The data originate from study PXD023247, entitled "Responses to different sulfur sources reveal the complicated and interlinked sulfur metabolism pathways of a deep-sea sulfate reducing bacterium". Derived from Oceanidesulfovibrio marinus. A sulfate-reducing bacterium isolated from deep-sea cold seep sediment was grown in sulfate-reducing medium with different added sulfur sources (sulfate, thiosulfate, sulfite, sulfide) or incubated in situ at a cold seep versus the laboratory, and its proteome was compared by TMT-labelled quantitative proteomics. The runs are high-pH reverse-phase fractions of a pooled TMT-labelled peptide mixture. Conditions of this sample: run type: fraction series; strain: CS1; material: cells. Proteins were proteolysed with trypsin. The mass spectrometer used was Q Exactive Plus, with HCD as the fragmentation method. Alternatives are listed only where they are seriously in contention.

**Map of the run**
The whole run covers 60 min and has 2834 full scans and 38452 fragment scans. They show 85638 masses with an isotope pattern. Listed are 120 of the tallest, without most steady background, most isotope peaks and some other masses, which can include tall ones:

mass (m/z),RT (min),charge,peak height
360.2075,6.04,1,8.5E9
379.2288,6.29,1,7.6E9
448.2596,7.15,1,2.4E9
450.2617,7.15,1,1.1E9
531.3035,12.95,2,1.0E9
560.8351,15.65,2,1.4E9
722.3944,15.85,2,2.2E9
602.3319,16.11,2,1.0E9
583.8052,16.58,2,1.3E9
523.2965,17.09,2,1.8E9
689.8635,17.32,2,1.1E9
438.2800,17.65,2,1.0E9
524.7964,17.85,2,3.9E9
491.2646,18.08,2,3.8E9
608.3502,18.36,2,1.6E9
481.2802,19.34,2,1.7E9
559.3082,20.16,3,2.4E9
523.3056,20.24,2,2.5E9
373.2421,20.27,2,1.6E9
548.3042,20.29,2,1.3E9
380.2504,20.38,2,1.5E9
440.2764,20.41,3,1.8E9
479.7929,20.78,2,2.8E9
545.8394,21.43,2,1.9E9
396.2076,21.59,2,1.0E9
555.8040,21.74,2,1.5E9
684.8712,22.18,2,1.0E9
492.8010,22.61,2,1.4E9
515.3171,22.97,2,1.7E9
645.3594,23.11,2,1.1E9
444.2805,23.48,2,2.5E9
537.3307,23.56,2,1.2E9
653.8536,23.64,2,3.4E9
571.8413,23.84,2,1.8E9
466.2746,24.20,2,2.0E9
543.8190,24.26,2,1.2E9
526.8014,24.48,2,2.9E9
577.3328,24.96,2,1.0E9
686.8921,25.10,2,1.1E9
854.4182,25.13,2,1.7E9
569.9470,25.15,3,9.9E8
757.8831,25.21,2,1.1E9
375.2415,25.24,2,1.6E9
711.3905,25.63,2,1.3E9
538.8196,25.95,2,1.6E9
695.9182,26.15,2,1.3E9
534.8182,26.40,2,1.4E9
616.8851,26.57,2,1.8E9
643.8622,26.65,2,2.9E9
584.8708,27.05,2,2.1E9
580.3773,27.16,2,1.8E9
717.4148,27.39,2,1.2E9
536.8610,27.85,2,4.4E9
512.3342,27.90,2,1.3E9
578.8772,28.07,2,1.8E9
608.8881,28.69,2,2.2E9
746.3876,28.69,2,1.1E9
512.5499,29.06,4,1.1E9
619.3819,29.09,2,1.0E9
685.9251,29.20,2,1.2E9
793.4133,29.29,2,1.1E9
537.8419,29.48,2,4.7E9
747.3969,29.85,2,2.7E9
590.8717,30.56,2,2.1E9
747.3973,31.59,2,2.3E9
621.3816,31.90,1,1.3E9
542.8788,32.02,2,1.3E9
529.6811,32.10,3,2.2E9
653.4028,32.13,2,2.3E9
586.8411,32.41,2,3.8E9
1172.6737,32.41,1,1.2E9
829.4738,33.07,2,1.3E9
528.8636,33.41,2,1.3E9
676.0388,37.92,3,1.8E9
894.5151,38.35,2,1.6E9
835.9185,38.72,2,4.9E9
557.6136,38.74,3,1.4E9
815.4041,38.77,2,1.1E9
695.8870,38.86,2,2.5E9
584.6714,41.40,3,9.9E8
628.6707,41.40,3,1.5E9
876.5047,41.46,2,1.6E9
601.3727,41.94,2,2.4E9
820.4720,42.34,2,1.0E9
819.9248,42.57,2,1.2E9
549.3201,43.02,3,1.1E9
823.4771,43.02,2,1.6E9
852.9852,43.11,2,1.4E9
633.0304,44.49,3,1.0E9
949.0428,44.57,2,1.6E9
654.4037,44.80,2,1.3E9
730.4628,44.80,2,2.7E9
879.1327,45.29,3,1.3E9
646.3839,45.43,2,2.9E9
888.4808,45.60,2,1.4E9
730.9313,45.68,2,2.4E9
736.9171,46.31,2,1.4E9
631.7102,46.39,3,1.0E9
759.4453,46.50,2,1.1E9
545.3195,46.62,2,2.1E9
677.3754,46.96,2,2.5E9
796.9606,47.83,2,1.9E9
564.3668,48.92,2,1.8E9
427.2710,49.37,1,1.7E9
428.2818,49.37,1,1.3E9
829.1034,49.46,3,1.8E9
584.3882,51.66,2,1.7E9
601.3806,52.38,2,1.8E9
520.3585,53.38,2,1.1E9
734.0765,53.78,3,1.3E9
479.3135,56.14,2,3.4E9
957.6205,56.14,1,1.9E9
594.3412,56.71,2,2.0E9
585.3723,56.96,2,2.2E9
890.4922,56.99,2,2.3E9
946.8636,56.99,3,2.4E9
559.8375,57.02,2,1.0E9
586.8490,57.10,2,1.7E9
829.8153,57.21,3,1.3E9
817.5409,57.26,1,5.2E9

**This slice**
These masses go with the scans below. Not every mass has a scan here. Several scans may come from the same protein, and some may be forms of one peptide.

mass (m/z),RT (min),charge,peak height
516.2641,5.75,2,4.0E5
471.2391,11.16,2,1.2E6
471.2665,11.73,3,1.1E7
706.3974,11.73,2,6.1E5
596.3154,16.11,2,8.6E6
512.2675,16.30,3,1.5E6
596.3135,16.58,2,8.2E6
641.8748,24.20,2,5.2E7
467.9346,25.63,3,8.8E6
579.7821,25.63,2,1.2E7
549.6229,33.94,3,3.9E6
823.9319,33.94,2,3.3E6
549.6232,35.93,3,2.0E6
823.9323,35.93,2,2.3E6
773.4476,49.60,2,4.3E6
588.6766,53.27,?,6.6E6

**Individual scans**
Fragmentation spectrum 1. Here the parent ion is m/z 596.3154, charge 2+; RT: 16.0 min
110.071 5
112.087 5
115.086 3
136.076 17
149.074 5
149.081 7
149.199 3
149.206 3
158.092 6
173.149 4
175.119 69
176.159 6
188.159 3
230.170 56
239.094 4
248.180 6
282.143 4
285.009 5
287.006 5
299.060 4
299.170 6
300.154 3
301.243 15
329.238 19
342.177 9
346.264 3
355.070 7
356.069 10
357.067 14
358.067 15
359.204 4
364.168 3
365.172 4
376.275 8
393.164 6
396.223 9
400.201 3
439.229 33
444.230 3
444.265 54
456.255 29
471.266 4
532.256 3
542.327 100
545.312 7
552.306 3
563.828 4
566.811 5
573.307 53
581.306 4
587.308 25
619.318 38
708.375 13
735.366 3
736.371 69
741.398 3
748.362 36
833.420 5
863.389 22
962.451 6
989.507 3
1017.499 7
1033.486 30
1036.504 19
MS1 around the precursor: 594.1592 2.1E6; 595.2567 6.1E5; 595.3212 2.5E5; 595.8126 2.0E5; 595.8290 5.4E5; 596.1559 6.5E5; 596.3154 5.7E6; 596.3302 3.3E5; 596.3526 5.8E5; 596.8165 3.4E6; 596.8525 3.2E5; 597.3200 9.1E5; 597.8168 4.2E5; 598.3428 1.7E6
Rank 1: [TMT6plex]-VDEYPPSR [99%]
From: Molybdopterin oxidoreductase family protein (E8L03_08020, A0ABX6NGJ2)
Identified fragments: 112.087: imm(R-NH3); 136.076: imm(Y); 158.092: y1-NH3+; 175.119: y1+; 230.170: tag ion; 282.143: internal-PPS; 301.243: a1+; 329.238: b1+; 342.177: y3-NH3+; 359.204: y3+; 439.229: y4-NH3+; 444.265: b2+; 456.255: y4+; 545.312: a3+; 573.307: b3+; 587.308: precursor-H2O++; 619.318: y5+; 708.375: a4+; 736.371: b4+; 748.362: y6+; 833.420: b5+; 863.389: y7+; 989.507: a7+; 1017.499: b7+

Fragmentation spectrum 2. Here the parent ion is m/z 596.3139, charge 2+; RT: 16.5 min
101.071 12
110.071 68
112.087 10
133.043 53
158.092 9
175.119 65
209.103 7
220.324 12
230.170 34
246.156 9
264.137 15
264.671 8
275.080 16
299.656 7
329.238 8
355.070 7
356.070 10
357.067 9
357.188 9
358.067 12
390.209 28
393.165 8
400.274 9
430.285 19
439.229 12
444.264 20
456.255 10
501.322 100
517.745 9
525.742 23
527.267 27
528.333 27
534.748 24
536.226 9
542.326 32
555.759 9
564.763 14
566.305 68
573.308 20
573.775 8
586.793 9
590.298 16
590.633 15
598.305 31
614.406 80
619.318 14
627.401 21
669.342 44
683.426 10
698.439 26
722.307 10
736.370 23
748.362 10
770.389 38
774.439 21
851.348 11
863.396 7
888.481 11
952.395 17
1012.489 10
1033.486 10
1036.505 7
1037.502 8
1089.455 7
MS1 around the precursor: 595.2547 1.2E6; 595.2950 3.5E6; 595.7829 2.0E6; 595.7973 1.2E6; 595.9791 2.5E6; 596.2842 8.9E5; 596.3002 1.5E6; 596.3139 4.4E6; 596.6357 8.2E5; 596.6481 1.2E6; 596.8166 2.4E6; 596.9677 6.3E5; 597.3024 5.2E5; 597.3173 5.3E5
The same precursor as scan 1. The peaks in common include that scan's b2+, b3+, b4+, y1+, y4+, y5+, y6+ and y7+.
Rank 1: [TMT6plex]-VDEYPPSR [99%]
From: Molybdopterin oxidoreductase family protein (E8L03_08020, A0ABX6NGJ2)
Identified fragments: 112.087: imm(R-NH3); 158.092: y1-NH3+; 175.119: y1+; 230.170: tag ion; 329.238: b1+; 439.229: y4-NH3+; 444.264: b2+; 456.255: y4+; 573.308: b3+; 619.318: y5+; 736.370: b4+; 748.362: y6+; 863.396: y7+

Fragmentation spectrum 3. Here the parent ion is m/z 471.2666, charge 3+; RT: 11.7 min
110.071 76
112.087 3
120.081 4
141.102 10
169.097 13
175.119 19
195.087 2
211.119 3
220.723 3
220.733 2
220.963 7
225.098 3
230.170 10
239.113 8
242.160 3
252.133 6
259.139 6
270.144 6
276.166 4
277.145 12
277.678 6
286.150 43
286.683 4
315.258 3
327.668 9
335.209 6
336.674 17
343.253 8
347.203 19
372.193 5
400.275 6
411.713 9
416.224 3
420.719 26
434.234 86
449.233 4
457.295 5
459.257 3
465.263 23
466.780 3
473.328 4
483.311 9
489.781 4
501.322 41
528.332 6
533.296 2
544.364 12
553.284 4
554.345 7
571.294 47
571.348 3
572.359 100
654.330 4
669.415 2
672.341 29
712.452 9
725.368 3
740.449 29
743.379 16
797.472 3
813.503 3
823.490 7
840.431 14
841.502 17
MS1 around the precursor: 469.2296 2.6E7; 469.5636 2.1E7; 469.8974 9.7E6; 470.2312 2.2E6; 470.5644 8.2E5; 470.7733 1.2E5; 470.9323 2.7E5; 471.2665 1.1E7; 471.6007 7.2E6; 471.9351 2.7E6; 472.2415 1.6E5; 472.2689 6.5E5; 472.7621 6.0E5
Rank 1: [TMT6plex]-LGTAPATHSATR [99%]
From: Radical SAM protein (E8L03_17120, A0ABX6NIX3)
Identified fragments: 110.071: imm(H); 112.087: imm(R-NH3); 141.102: internal-AP-CO; 169.097: internal-AP; 175.119: y1+; 211.119: internal-TH-CO; 225.098: internal-HS; 230.170: tag ion; 239.113: internal-TH; 252.133: internal-TAP-H2O; 259.139: y2-NH3+; 270.144: internal-TAP; 276.166: y2+; 277.145: y5-H2O++; 286.150: y5++; 315.258: a1+; 327.668: y6-H2O++; 336.674: y6++; 343.253: b1+; 347.203: y3+; 372.193: y7++; 400.275: b2+; 411.713: y8-H2O++; 416.224: y4-H2O+; 420.719: y8++; 434.234: y4+; 465.263: precursor-H2O+++; 473.328: a3+; 483.311: b3-H2O+; 489.781: b8++; 501.322: b3+; 533.296: b9++; 544.364: a4+; 553.284: y5-H2O+; 554.345: b4-H2O+; 571.294: y5+; 572.359: b4+; 654.330: y6-H2O+; 669.415: b5+; 672.341: y6+; 712.452: a6+; 725.368: y7-H2O+; 740.449: b6+; 743.379: y7+; 813.503: a7+; 823.490: b7-H2O+; 840.431: y8+; 841.502: b7+

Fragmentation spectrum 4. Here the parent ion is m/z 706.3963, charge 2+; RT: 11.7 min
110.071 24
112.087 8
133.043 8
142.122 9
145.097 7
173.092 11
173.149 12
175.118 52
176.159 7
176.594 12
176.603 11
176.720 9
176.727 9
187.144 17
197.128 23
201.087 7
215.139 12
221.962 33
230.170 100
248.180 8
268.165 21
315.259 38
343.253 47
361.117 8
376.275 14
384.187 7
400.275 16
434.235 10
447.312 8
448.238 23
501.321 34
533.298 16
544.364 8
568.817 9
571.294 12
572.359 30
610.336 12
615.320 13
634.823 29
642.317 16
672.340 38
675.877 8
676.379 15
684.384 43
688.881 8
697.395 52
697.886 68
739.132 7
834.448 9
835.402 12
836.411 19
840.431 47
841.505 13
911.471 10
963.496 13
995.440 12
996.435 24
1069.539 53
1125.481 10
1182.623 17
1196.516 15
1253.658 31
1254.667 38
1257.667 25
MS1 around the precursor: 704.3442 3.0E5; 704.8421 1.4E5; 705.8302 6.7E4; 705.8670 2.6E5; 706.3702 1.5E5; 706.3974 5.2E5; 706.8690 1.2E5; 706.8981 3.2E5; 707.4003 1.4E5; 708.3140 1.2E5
Same neutral mass as scan 3, at another charge and at about the same time. Recurring here: scan 3's b3+, b4+, b9++, y1+, y4+, y5+, y6+ and y8+.
Rank 1: [TMT6plex]-LGTAPATHSATR [99%]
From: Radical SAM protein (E8L03_17120, A0ABX6NIX3)
Identified fragments: 110.071: imm(H); 112.087: imm(R-NH3); 145.097: internal-TA-CO; 173.092: internal-TA; 175.118: y1+; 230.170: tag ion; 315.259: a1+; 343.253: b1+; 400.275: b2+; 434.235: y4+; 501.321: b3+; 533.298: b9++; 544.364: a4+; 568.817: b10++; 571.294: y5+; 572.359: b4+; 610.336: b11-H2O++; 672.340: y6+; 697.395: precursor-H2O++; 697.886: precursor-NH3++; 840.431: y8+; 911.471: y9+; 1069.539: y11+

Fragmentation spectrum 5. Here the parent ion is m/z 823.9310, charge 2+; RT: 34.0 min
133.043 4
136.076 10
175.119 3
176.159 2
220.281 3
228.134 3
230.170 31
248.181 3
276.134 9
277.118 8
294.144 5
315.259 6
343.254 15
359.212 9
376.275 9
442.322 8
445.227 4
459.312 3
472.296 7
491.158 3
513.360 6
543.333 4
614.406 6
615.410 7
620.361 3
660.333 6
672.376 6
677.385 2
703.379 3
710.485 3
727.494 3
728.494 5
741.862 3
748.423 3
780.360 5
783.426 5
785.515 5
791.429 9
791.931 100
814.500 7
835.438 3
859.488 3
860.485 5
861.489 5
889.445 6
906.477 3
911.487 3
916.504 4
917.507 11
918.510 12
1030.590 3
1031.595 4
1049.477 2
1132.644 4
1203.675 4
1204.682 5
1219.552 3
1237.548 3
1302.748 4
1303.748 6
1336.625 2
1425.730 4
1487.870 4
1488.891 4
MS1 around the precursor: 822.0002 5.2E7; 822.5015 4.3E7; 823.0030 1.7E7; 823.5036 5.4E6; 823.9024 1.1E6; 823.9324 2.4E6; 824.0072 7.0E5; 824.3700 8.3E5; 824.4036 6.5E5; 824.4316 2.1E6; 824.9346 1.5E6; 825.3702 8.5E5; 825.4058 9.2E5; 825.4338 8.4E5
Rank 1: [TMT6plex]-ELAEYASM[Oxidation]MK[TMT6plex] [55%]; or [TMT6plex]-ELAEYASMM[Oxidation]K[TMT6plex] [35%]
From: PpiC domain-containing protein (DQK91_06705, A0A6P1ZII6)
Identified fragments, assuming the first: 136.076: imm(Y); 230.170: tag ion; 359.212: b1+; 376.275: y1+; 472.296: b2+; 543.333: b3+; 672.376: b4+; 677.385: y4-CH4SO+; 748.423: y5-CH4SO+; 791.931: precursor-CH4SO++; 835.438: b5+; 906.477: b6+; 911.487: y6-CH4SO+

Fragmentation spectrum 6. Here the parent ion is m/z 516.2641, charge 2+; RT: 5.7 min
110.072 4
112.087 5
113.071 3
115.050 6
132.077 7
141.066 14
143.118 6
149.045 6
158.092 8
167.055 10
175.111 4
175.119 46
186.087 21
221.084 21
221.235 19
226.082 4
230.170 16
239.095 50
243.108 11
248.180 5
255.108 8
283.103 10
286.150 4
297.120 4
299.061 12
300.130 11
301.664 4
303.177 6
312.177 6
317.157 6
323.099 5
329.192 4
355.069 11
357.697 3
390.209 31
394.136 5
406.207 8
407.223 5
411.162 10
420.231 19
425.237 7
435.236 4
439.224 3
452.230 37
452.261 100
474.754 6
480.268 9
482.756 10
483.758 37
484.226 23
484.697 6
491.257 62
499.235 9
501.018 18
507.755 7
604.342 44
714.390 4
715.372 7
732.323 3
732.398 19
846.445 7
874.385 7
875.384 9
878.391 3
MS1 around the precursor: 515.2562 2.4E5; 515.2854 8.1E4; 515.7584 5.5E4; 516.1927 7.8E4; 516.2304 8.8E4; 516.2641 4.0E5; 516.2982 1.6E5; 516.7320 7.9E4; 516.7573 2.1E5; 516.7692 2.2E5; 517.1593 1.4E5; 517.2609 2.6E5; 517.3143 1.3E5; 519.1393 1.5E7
Rank 1: GGANQLTSQR [99%]
From: Molybdopterin oxidoreductase family protein (E8L03_08020, A0ABX6NGJ2)
Identified fragments: 112.087: imm(R-NH3); 115.050: b2+; 158.092: a3+; 175.119: y1+; 186.087: b3+; 243.108: internal-GAN; 283.103: b4-NH3+; 286.150: y2-NH3+; 300.130: b4+; 303.177: y2+; 357.697: y6-H2O++; 390.209: y3+; 411.162: b5-NH3+; 491.257: y4+; 507.755: precursor-NH3++; 604.342: y5+; 714.390: y6-H2O+; 715.372: y6-NH3+; 732.398: y6+; 846.445: y7+

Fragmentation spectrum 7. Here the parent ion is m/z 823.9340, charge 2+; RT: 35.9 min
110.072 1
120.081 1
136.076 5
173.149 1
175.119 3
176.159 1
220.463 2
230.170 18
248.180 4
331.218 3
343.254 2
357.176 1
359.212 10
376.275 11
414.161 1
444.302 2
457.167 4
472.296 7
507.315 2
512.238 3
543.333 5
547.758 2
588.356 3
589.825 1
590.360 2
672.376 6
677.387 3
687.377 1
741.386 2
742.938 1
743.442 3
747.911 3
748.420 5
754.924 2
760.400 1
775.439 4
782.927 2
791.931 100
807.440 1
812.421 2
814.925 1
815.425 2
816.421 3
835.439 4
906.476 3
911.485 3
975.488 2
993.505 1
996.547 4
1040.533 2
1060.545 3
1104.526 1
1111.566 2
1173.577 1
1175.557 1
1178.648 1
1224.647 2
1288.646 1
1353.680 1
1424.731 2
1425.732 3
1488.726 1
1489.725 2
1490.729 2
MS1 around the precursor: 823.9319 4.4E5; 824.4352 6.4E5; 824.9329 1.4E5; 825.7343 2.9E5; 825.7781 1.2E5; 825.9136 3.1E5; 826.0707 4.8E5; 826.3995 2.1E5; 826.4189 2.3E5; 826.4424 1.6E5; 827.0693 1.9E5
Rank 1: [TMT6plex]-ELAEYASM[Oxidation]MK[TMT6plex] [95%]
From: PpiC domain-containing protein (DQK91_06705, A0A6P1ZII6)
Identified fragments: 136.076: imm(Y); 230.170: tag ion; 331.218: a1+; 359.212: b1+; 376.275: y1+; 444.302: a2+; 472.296: b2+; 507.315: y2+; 543.333: b3+; 672.376: b4+; 677.387: y4-CH4SO+; 741.386: y4+; 748.420: y5-CH4SO+; 791.931: precursor-CH4SO++; 807.440: a5+; 812.421: y5+; 814.925: precursor-H2O++; 815.425: precursor-H2O++ isotope; 835.439: b5+; 906.476: b6+; 911.485: y6-CH4SO+; 975.488: y6+; 993.505: b7+; 1040.533: y7-CH4SO+; 1104.526: y7+; 1111.566: y8-CH4SO+; 1175.557: y8+; 1224.647: y9-CH4SO+; 1288.646: y9+

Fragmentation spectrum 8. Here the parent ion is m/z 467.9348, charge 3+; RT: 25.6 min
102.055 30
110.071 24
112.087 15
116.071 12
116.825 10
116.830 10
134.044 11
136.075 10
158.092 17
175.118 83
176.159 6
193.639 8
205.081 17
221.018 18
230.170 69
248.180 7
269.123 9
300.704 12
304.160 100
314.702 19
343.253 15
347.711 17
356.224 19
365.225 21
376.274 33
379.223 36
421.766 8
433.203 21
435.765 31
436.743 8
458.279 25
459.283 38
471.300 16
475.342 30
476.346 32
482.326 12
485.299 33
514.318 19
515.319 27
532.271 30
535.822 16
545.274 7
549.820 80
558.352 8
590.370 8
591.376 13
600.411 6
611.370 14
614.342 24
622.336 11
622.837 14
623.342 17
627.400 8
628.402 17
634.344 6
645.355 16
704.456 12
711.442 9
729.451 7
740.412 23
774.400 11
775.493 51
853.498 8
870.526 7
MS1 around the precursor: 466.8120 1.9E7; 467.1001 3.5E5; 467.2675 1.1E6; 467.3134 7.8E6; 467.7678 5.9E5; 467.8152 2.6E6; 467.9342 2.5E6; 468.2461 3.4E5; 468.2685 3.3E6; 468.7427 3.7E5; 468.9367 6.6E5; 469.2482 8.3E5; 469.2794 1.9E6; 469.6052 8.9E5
Rank 1: [TMT6plex]-RLEELVEER [99%]
From: histidine kinase (DQK91_20040, A0A6P1ZEX1)
Identified fragments: 102.055: imm(E); 112.087: imm(R-NH3); 158.092: y1-NH3+; 175.118: y1+; 193.639: b1++; 230.170: tag ion; 304.160: y2+; 314.702: b3++; 379.223: b4++; 433.203: y3+; 435.765: b5++; 482.326: b2-NH3+; 485.299: b6++; 532.271: y4+; 549.820: b7++; 611.370: b3-NH3+; 614.342: b8++; 628.402: b3+; 645.355: y5+; 740.412: b4-NH3+; 774.400: y6+; 853.498: b5-NH3+; 870.526: b5+

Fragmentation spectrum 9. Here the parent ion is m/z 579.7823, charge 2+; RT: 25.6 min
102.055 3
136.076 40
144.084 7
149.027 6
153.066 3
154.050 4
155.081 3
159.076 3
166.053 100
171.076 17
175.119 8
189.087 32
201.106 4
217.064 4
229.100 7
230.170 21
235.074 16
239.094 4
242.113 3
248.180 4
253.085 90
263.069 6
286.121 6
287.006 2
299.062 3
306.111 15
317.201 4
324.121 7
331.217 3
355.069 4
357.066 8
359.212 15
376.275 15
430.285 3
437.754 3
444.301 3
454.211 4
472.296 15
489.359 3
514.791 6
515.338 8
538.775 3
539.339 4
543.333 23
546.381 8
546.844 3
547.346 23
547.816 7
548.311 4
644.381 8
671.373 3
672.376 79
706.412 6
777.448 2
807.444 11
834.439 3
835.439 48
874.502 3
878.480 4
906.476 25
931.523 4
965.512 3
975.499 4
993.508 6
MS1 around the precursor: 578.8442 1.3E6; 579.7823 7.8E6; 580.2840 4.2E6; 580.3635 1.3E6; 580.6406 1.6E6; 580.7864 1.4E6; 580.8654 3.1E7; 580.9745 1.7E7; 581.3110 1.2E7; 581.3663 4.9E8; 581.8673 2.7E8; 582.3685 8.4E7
Against scan 7, this peptide measures about 488.30 Da lighter. Shared peaks include that scan's b1+, b2+, b3+, b4+, b5+, b6+ and b7+. Shifted by that mass: scan 7's y4+ to 253.085 (y2+ here), y5+ to 324.121 (y3+ here).
Rank 1: [TMT6plex]-ELAEYASM[Oxidation] [99%]
From: PpiC domain-containing protein (DQK91_06705, A0A6P1ZII6)
Identified fragments: 102.055: imm(E); 136.076: imm(Y); 159.076: internal-AS; 166.053: y1+; 189.087: y2-CH4SO+; 230.170: tag ion; 235.074: y2-H2O+; 253.085: y2+; 306.111: y3-H2O+; 324.121: y3+; 331.217: a1+; 359.212: b1+; 444.301: a2+; 472.296: b2+; 515.338: a3+; 543.333: b3+; 644.381: a4+; 672.376: b4+; 807.444: a5+; 835.439: b5+; 878.480: a6+; 906.476: b6+; 965.512: a7+; 975.499: b7-H2O+; 993.508: b7+

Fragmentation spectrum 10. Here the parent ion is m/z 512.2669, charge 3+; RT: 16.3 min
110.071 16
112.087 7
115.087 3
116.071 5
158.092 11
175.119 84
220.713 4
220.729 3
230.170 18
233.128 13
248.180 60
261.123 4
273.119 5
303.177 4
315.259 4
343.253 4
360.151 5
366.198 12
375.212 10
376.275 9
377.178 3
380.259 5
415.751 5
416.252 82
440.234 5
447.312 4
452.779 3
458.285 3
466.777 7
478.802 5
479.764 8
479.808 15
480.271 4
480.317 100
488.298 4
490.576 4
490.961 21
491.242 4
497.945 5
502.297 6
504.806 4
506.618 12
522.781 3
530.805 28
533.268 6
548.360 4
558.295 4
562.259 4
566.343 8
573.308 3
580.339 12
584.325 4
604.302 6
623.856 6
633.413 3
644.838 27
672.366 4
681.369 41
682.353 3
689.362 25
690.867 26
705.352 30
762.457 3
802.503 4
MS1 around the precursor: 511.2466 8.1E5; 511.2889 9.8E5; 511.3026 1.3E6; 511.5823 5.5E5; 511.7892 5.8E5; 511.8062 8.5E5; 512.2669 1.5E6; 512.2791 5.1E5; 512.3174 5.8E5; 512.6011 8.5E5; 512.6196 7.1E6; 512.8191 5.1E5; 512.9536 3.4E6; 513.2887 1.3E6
Rank 1: [TMT6plex]-RTEDELAAMNR [90%]
From: histidine kinase (DQK91_20040, A0A6P1ZEX1)
Identified fragments: 112.087: imm(R-NH3); 158.092: y1-NH3+; 175.119: y1+; 230.170: tag ion; 366.198: b4++; 491.242: y4+; 522.781: b7++; 558.295: b8++

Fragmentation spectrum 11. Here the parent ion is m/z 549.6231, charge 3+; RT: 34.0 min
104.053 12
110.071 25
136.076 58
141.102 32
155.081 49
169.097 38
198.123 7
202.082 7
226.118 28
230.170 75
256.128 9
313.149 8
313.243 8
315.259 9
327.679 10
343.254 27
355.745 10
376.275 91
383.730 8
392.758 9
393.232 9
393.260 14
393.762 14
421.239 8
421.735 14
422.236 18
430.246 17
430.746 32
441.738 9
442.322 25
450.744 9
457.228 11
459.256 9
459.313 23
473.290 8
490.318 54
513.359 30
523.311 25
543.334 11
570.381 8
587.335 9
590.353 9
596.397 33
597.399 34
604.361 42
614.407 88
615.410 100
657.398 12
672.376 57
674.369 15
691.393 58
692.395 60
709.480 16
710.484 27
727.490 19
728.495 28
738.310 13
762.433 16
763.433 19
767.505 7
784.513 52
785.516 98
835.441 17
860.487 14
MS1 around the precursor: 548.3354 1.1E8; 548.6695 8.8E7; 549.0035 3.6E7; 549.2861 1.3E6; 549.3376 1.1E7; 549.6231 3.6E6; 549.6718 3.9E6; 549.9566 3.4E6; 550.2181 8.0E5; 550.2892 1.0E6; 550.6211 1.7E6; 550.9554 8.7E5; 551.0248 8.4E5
The same neutral mass as scan 7, at another charge, but 2 min earlier. A modification may sit on another residue here, which would move the fragments between the two sites. Recurring here: scan 7's b3+, b4+, b5+ and y1+.
Rank 1: [TMT6plex]-ELAEYASMM[Oxidation]K[TMT6plex] [95%]
From: PpiC domain-containing protein (DQK91_06705, A0A6P1ZII6)
Identified fragments: 104.053: imm(M); 136.076: imm(Y); 230.170: tag ion; 327.679: y3++; 376.275: y1+; 459.313: y2-CH4SO+; 523.311: y2+; 543.334: b3+; 590.353: y3-CH4SO+; 672.376: b4+; 835.441: b5+
Likely also present: [TMT6plex]-IVATIGPASNNK[TMT6plex]/3 at m/z 548.34, with 442.322: b2+; 490.318: y2+; 513.359: b3+; 604.361: y3+; 614.407: b4+; 691.393: y4+; 727.490: b5+; 762.433: y5+; 784.513: b6+

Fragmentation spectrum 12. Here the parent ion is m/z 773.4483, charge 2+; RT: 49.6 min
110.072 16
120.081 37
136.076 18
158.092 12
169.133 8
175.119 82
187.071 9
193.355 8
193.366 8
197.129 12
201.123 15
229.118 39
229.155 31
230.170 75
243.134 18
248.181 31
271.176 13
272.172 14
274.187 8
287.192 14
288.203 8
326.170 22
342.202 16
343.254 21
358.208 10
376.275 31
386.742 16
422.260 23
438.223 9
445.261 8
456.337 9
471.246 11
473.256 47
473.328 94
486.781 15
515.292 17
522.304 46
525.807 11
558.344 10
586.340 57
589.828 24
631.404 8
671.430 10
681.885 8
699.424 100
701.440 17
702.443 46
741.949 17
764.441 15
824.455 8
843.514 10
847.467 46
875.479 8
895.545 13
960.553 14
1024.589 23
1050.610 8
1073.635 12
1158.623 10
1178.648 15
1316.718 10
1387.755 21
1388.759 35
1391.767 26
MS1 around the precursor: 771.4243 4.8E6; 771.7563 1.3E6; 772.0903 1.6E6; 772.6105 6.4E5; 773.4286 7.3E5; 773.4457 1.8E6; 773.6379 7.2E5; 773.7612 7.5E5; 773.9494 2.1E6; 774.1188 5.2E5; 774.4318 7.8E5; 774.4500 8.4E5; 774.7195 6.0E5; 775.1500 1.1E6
Rank 1: [TMT6plex]-GGEIIPVEFSLR [99%]
From: histidine kinase (DQK91_20040, A0A6P1ZEX1)
Identified fragments: 120.081: imm(F); 158.092: y1-NH3+; 175.119: y1+; 230.170: tag ion; 271.176: y2-NH3+; 287.192: b1+; 288.203: y2+; 326.170: internal-PVE; 358.208: y3-NH3+; 445.261: a3+; 473.256: b3+; 522.304: y4+; 558.344: a4+; 586.340: b4+; 671.430: a5+; 699.424: b5+; 764.441: precursor-H2O++; 847.467: y7+; 895.545: b7+; 960.553: y8+; 1024.589: b8+; 1073.635: y9+

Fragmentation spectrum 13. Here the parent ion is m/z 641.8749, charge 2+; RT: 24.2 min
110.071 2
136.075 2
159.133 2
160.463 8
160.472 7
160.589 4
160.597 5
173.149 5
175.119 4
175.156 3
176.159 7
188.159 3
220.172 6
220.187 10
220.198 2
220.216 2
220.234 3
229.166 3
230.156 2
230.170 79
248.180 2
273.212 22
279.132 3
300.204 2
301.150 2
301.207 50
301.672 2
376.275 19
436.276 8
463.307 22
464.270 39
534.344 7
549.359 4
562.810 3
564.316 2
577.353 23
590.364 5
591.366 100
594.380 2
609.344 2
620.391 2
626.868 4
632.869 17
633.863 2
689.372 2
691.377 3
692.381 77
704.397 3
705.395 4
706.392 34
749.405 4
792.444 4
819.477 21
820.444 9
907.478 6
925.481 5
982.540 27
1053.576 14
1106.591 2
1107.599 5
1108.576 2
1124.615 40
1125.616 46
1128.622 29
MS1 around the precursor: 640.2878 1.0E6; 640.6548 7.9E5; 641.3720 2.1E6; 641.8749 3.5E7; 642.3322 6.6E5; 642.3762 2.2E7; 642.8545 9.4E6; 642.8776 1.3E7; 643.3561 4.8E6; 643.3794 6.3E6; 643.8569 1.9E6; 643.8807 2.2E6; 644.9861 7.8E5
Rank 1: [TMT6plex]-AYEINSK[TMT6plex] [95%]
From: Flagellar basal-body rod protein FlgG (flgG, A0A6P1ZHV7)
Identified fragments: 136.075: imm(Y); 230.170: tag ion; 273.212: a1+; 301.207: b1+; 376.275: y1+; 436.276: a2+; 463.307: y2+; 464.270: b2+; 577.353: y3+; 632.869: precursor-H2O++; 706.392: b4+; 792.444: a5+; 819.477: y5+; 820.444: b5+; 907.478: b6+; 982.540: y6+

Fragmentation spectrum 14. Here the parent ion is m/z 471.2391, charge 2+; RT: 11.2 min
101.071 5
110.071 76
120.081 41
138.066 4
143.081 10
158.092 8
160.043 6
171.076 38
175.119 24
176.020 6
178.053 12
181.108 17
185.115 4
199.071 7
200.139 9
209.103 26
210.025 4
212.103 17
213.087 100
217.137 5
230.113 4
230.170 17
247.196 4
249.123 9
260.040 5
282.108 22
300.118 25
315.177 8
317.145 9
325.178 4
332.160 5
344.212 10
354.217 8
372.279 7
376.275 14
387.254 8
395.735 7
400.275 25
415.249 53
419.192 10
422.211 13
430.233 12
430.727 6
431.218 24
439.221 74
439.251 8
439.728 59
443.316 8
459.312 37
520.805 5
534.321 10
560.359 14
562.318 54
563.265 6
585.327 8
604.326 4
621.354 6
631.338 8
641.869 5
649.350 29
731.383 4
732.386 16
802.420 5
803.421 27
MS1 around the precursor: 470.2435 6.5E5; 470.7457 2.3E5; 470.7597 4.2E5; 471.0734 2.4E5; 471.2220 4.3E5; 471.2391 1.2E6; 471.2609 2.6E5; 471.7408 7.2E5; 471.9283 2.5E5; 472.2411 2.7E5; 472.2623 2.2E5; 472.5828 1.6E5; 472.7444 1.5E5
Rank 1: unidentified

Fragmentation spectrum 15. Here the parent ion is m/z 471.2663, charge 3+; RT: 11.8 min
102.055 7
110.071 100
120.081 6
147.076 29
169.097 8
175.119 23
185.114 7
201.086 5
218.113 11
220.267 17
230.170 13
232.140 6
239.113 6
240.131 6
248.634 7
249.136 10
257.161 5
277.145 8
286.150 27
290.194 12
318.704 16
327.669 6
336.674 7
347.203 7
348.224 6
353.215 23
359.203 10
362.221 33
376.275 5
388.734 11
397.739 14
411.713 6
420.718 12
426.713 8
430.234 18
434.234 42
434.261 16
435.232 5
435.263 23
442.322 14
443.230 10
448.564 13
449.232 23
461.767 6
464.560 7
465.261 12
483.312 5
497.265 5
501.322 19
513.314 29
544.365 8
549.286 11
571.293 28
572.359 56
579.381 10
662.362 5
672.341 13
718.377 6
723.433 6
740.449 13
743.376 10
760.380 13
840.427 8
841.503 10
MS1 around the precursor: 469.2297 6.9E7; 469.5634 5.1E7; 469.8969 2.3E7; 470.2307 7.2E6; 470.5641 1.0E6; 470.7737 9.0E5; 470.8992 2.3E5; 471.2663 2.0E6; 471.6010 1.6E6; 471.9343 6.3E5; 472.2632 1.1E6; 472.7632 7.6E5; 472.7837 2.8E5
Same precursor as scan 3 and at about the same time. Recurring here: that scan's y4+, y5+, y5++, y6+, y6++, y7+, y8+ and y8++.
Rank 1: [TMT6plex]-LGTAPATHSATR [99%]
From: Radical SAM protein (E8L03_17120, A0ABX6NIX3)
Identified fragments: 110.071: imm(H); 169.097: internal-AP; 175.119: y1+; 230.170: tag ion; 239.113: internal-TH; 277.145: y5-H2O++; 286.150: y5++; 327.669: y6-H2O++; 336.674: y6++; 347.203: y3+; 411.713: y8-H2O++; 420.718: y8++; 434.234: y4+; 465.261: precursor-H2O+++; 483.312: b3-H2O+; 501.322: b3+; 544.365: a4+; 571.293: y5+; 572.359: b4+; 672.341: y6+; 740.449: b6+; 743.376: y7+; 840.427: y8+; 841.503: b7+

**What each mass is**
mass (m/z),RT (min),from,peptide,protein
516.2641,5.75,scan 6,GGANQLTSQR,Molybdopterin oxidoreductase family protein (A0ABX6NGJ2)
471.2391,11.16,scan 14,no label,-
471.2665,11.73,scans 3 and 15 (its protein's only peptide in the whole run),[TMT6plex]-LGTAPATHSATR,Radical SAM protein (A0ABX6NIX3) (rests on one peptide)
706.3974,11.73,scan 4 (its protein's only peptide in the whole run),[TMT6plex]-LGTAPATHSATR,Radical SAM protein (A0ABX6NIX3) (rests on one peptide)
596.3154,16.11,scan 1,[TMT6plex]-VDEYPPSR,Molybdopterin oxidoreductase family protein (A0ABX6NGJ2)
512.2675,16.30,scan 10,[TMT6plex]-RTEDELAAMNR,histidine kinase (A0A6P1ZEX1)
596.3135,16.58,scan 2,[TMT6plex]-VDEYPPSR,Molybdopterin oxidoreductase family protein (A0ABX6NGJ2)
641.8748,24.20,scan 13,[TMT6plex]-AYEINSK[TMT6plex],flgG
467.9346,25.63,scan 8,[TMT6plex]-RLEELVEER,histidine kinase (A0A6P1ZEX1)
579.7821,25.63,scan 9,[TMT6plex]-ELAEYASM[Oxidation],PpiC domain-containing protein (A0A6P1ZII6)
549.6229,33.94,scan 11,[TMT6plex]-ELAEYASMM[Oxidation]K[TMT6plex],PpiC domain-containing protein (A0A6P1ZII6)
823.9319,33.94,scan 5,[TMT6plex]-ELAEYASM[Oxidation]MK[TMT6plex] (site uncertain),PpiC domain-containing protein (A0A6P1ZII6)
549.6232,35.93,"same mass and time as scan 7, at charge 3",[TMT6plex]-ELAEYASM[Oxidation]MK[TMT6plex],PpiC domain-containing protein (A0A6P1ZII6)
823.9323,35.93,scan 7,[TMT6plex]-ELAEYASM[Oxidation]MK[TMT6plex],PpiC domain-containing protein (A0A6P1ZII6)
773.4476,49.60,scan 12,[TMT6plex]-GGEIIPVEFSLR,histidine kinase (A0A6P1ZEX1)
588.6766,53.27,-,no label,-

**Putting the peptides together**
- Scans 1, 2 and 6: 2 peptides of Molybdopterin oxidoreductase family protein (E8L03_08020, A0ABX6NGJ2). These scans cover residues 254-261 and 643-652 of its 673 residues.
- Scans 5, 7, 9 and 11: 2 peptides of PpiC domain-containing protein (DQK91_06705, A0A6P1ZII6). These scans cover residues 162-171 of its 366 residues.
- Scans 8, 10 and 12: 3 peptides of histidine kinase (DQK91_20040, A0A6P1ZEX1). These scans cover residues 127-138 and 160-179 of its 457 residues.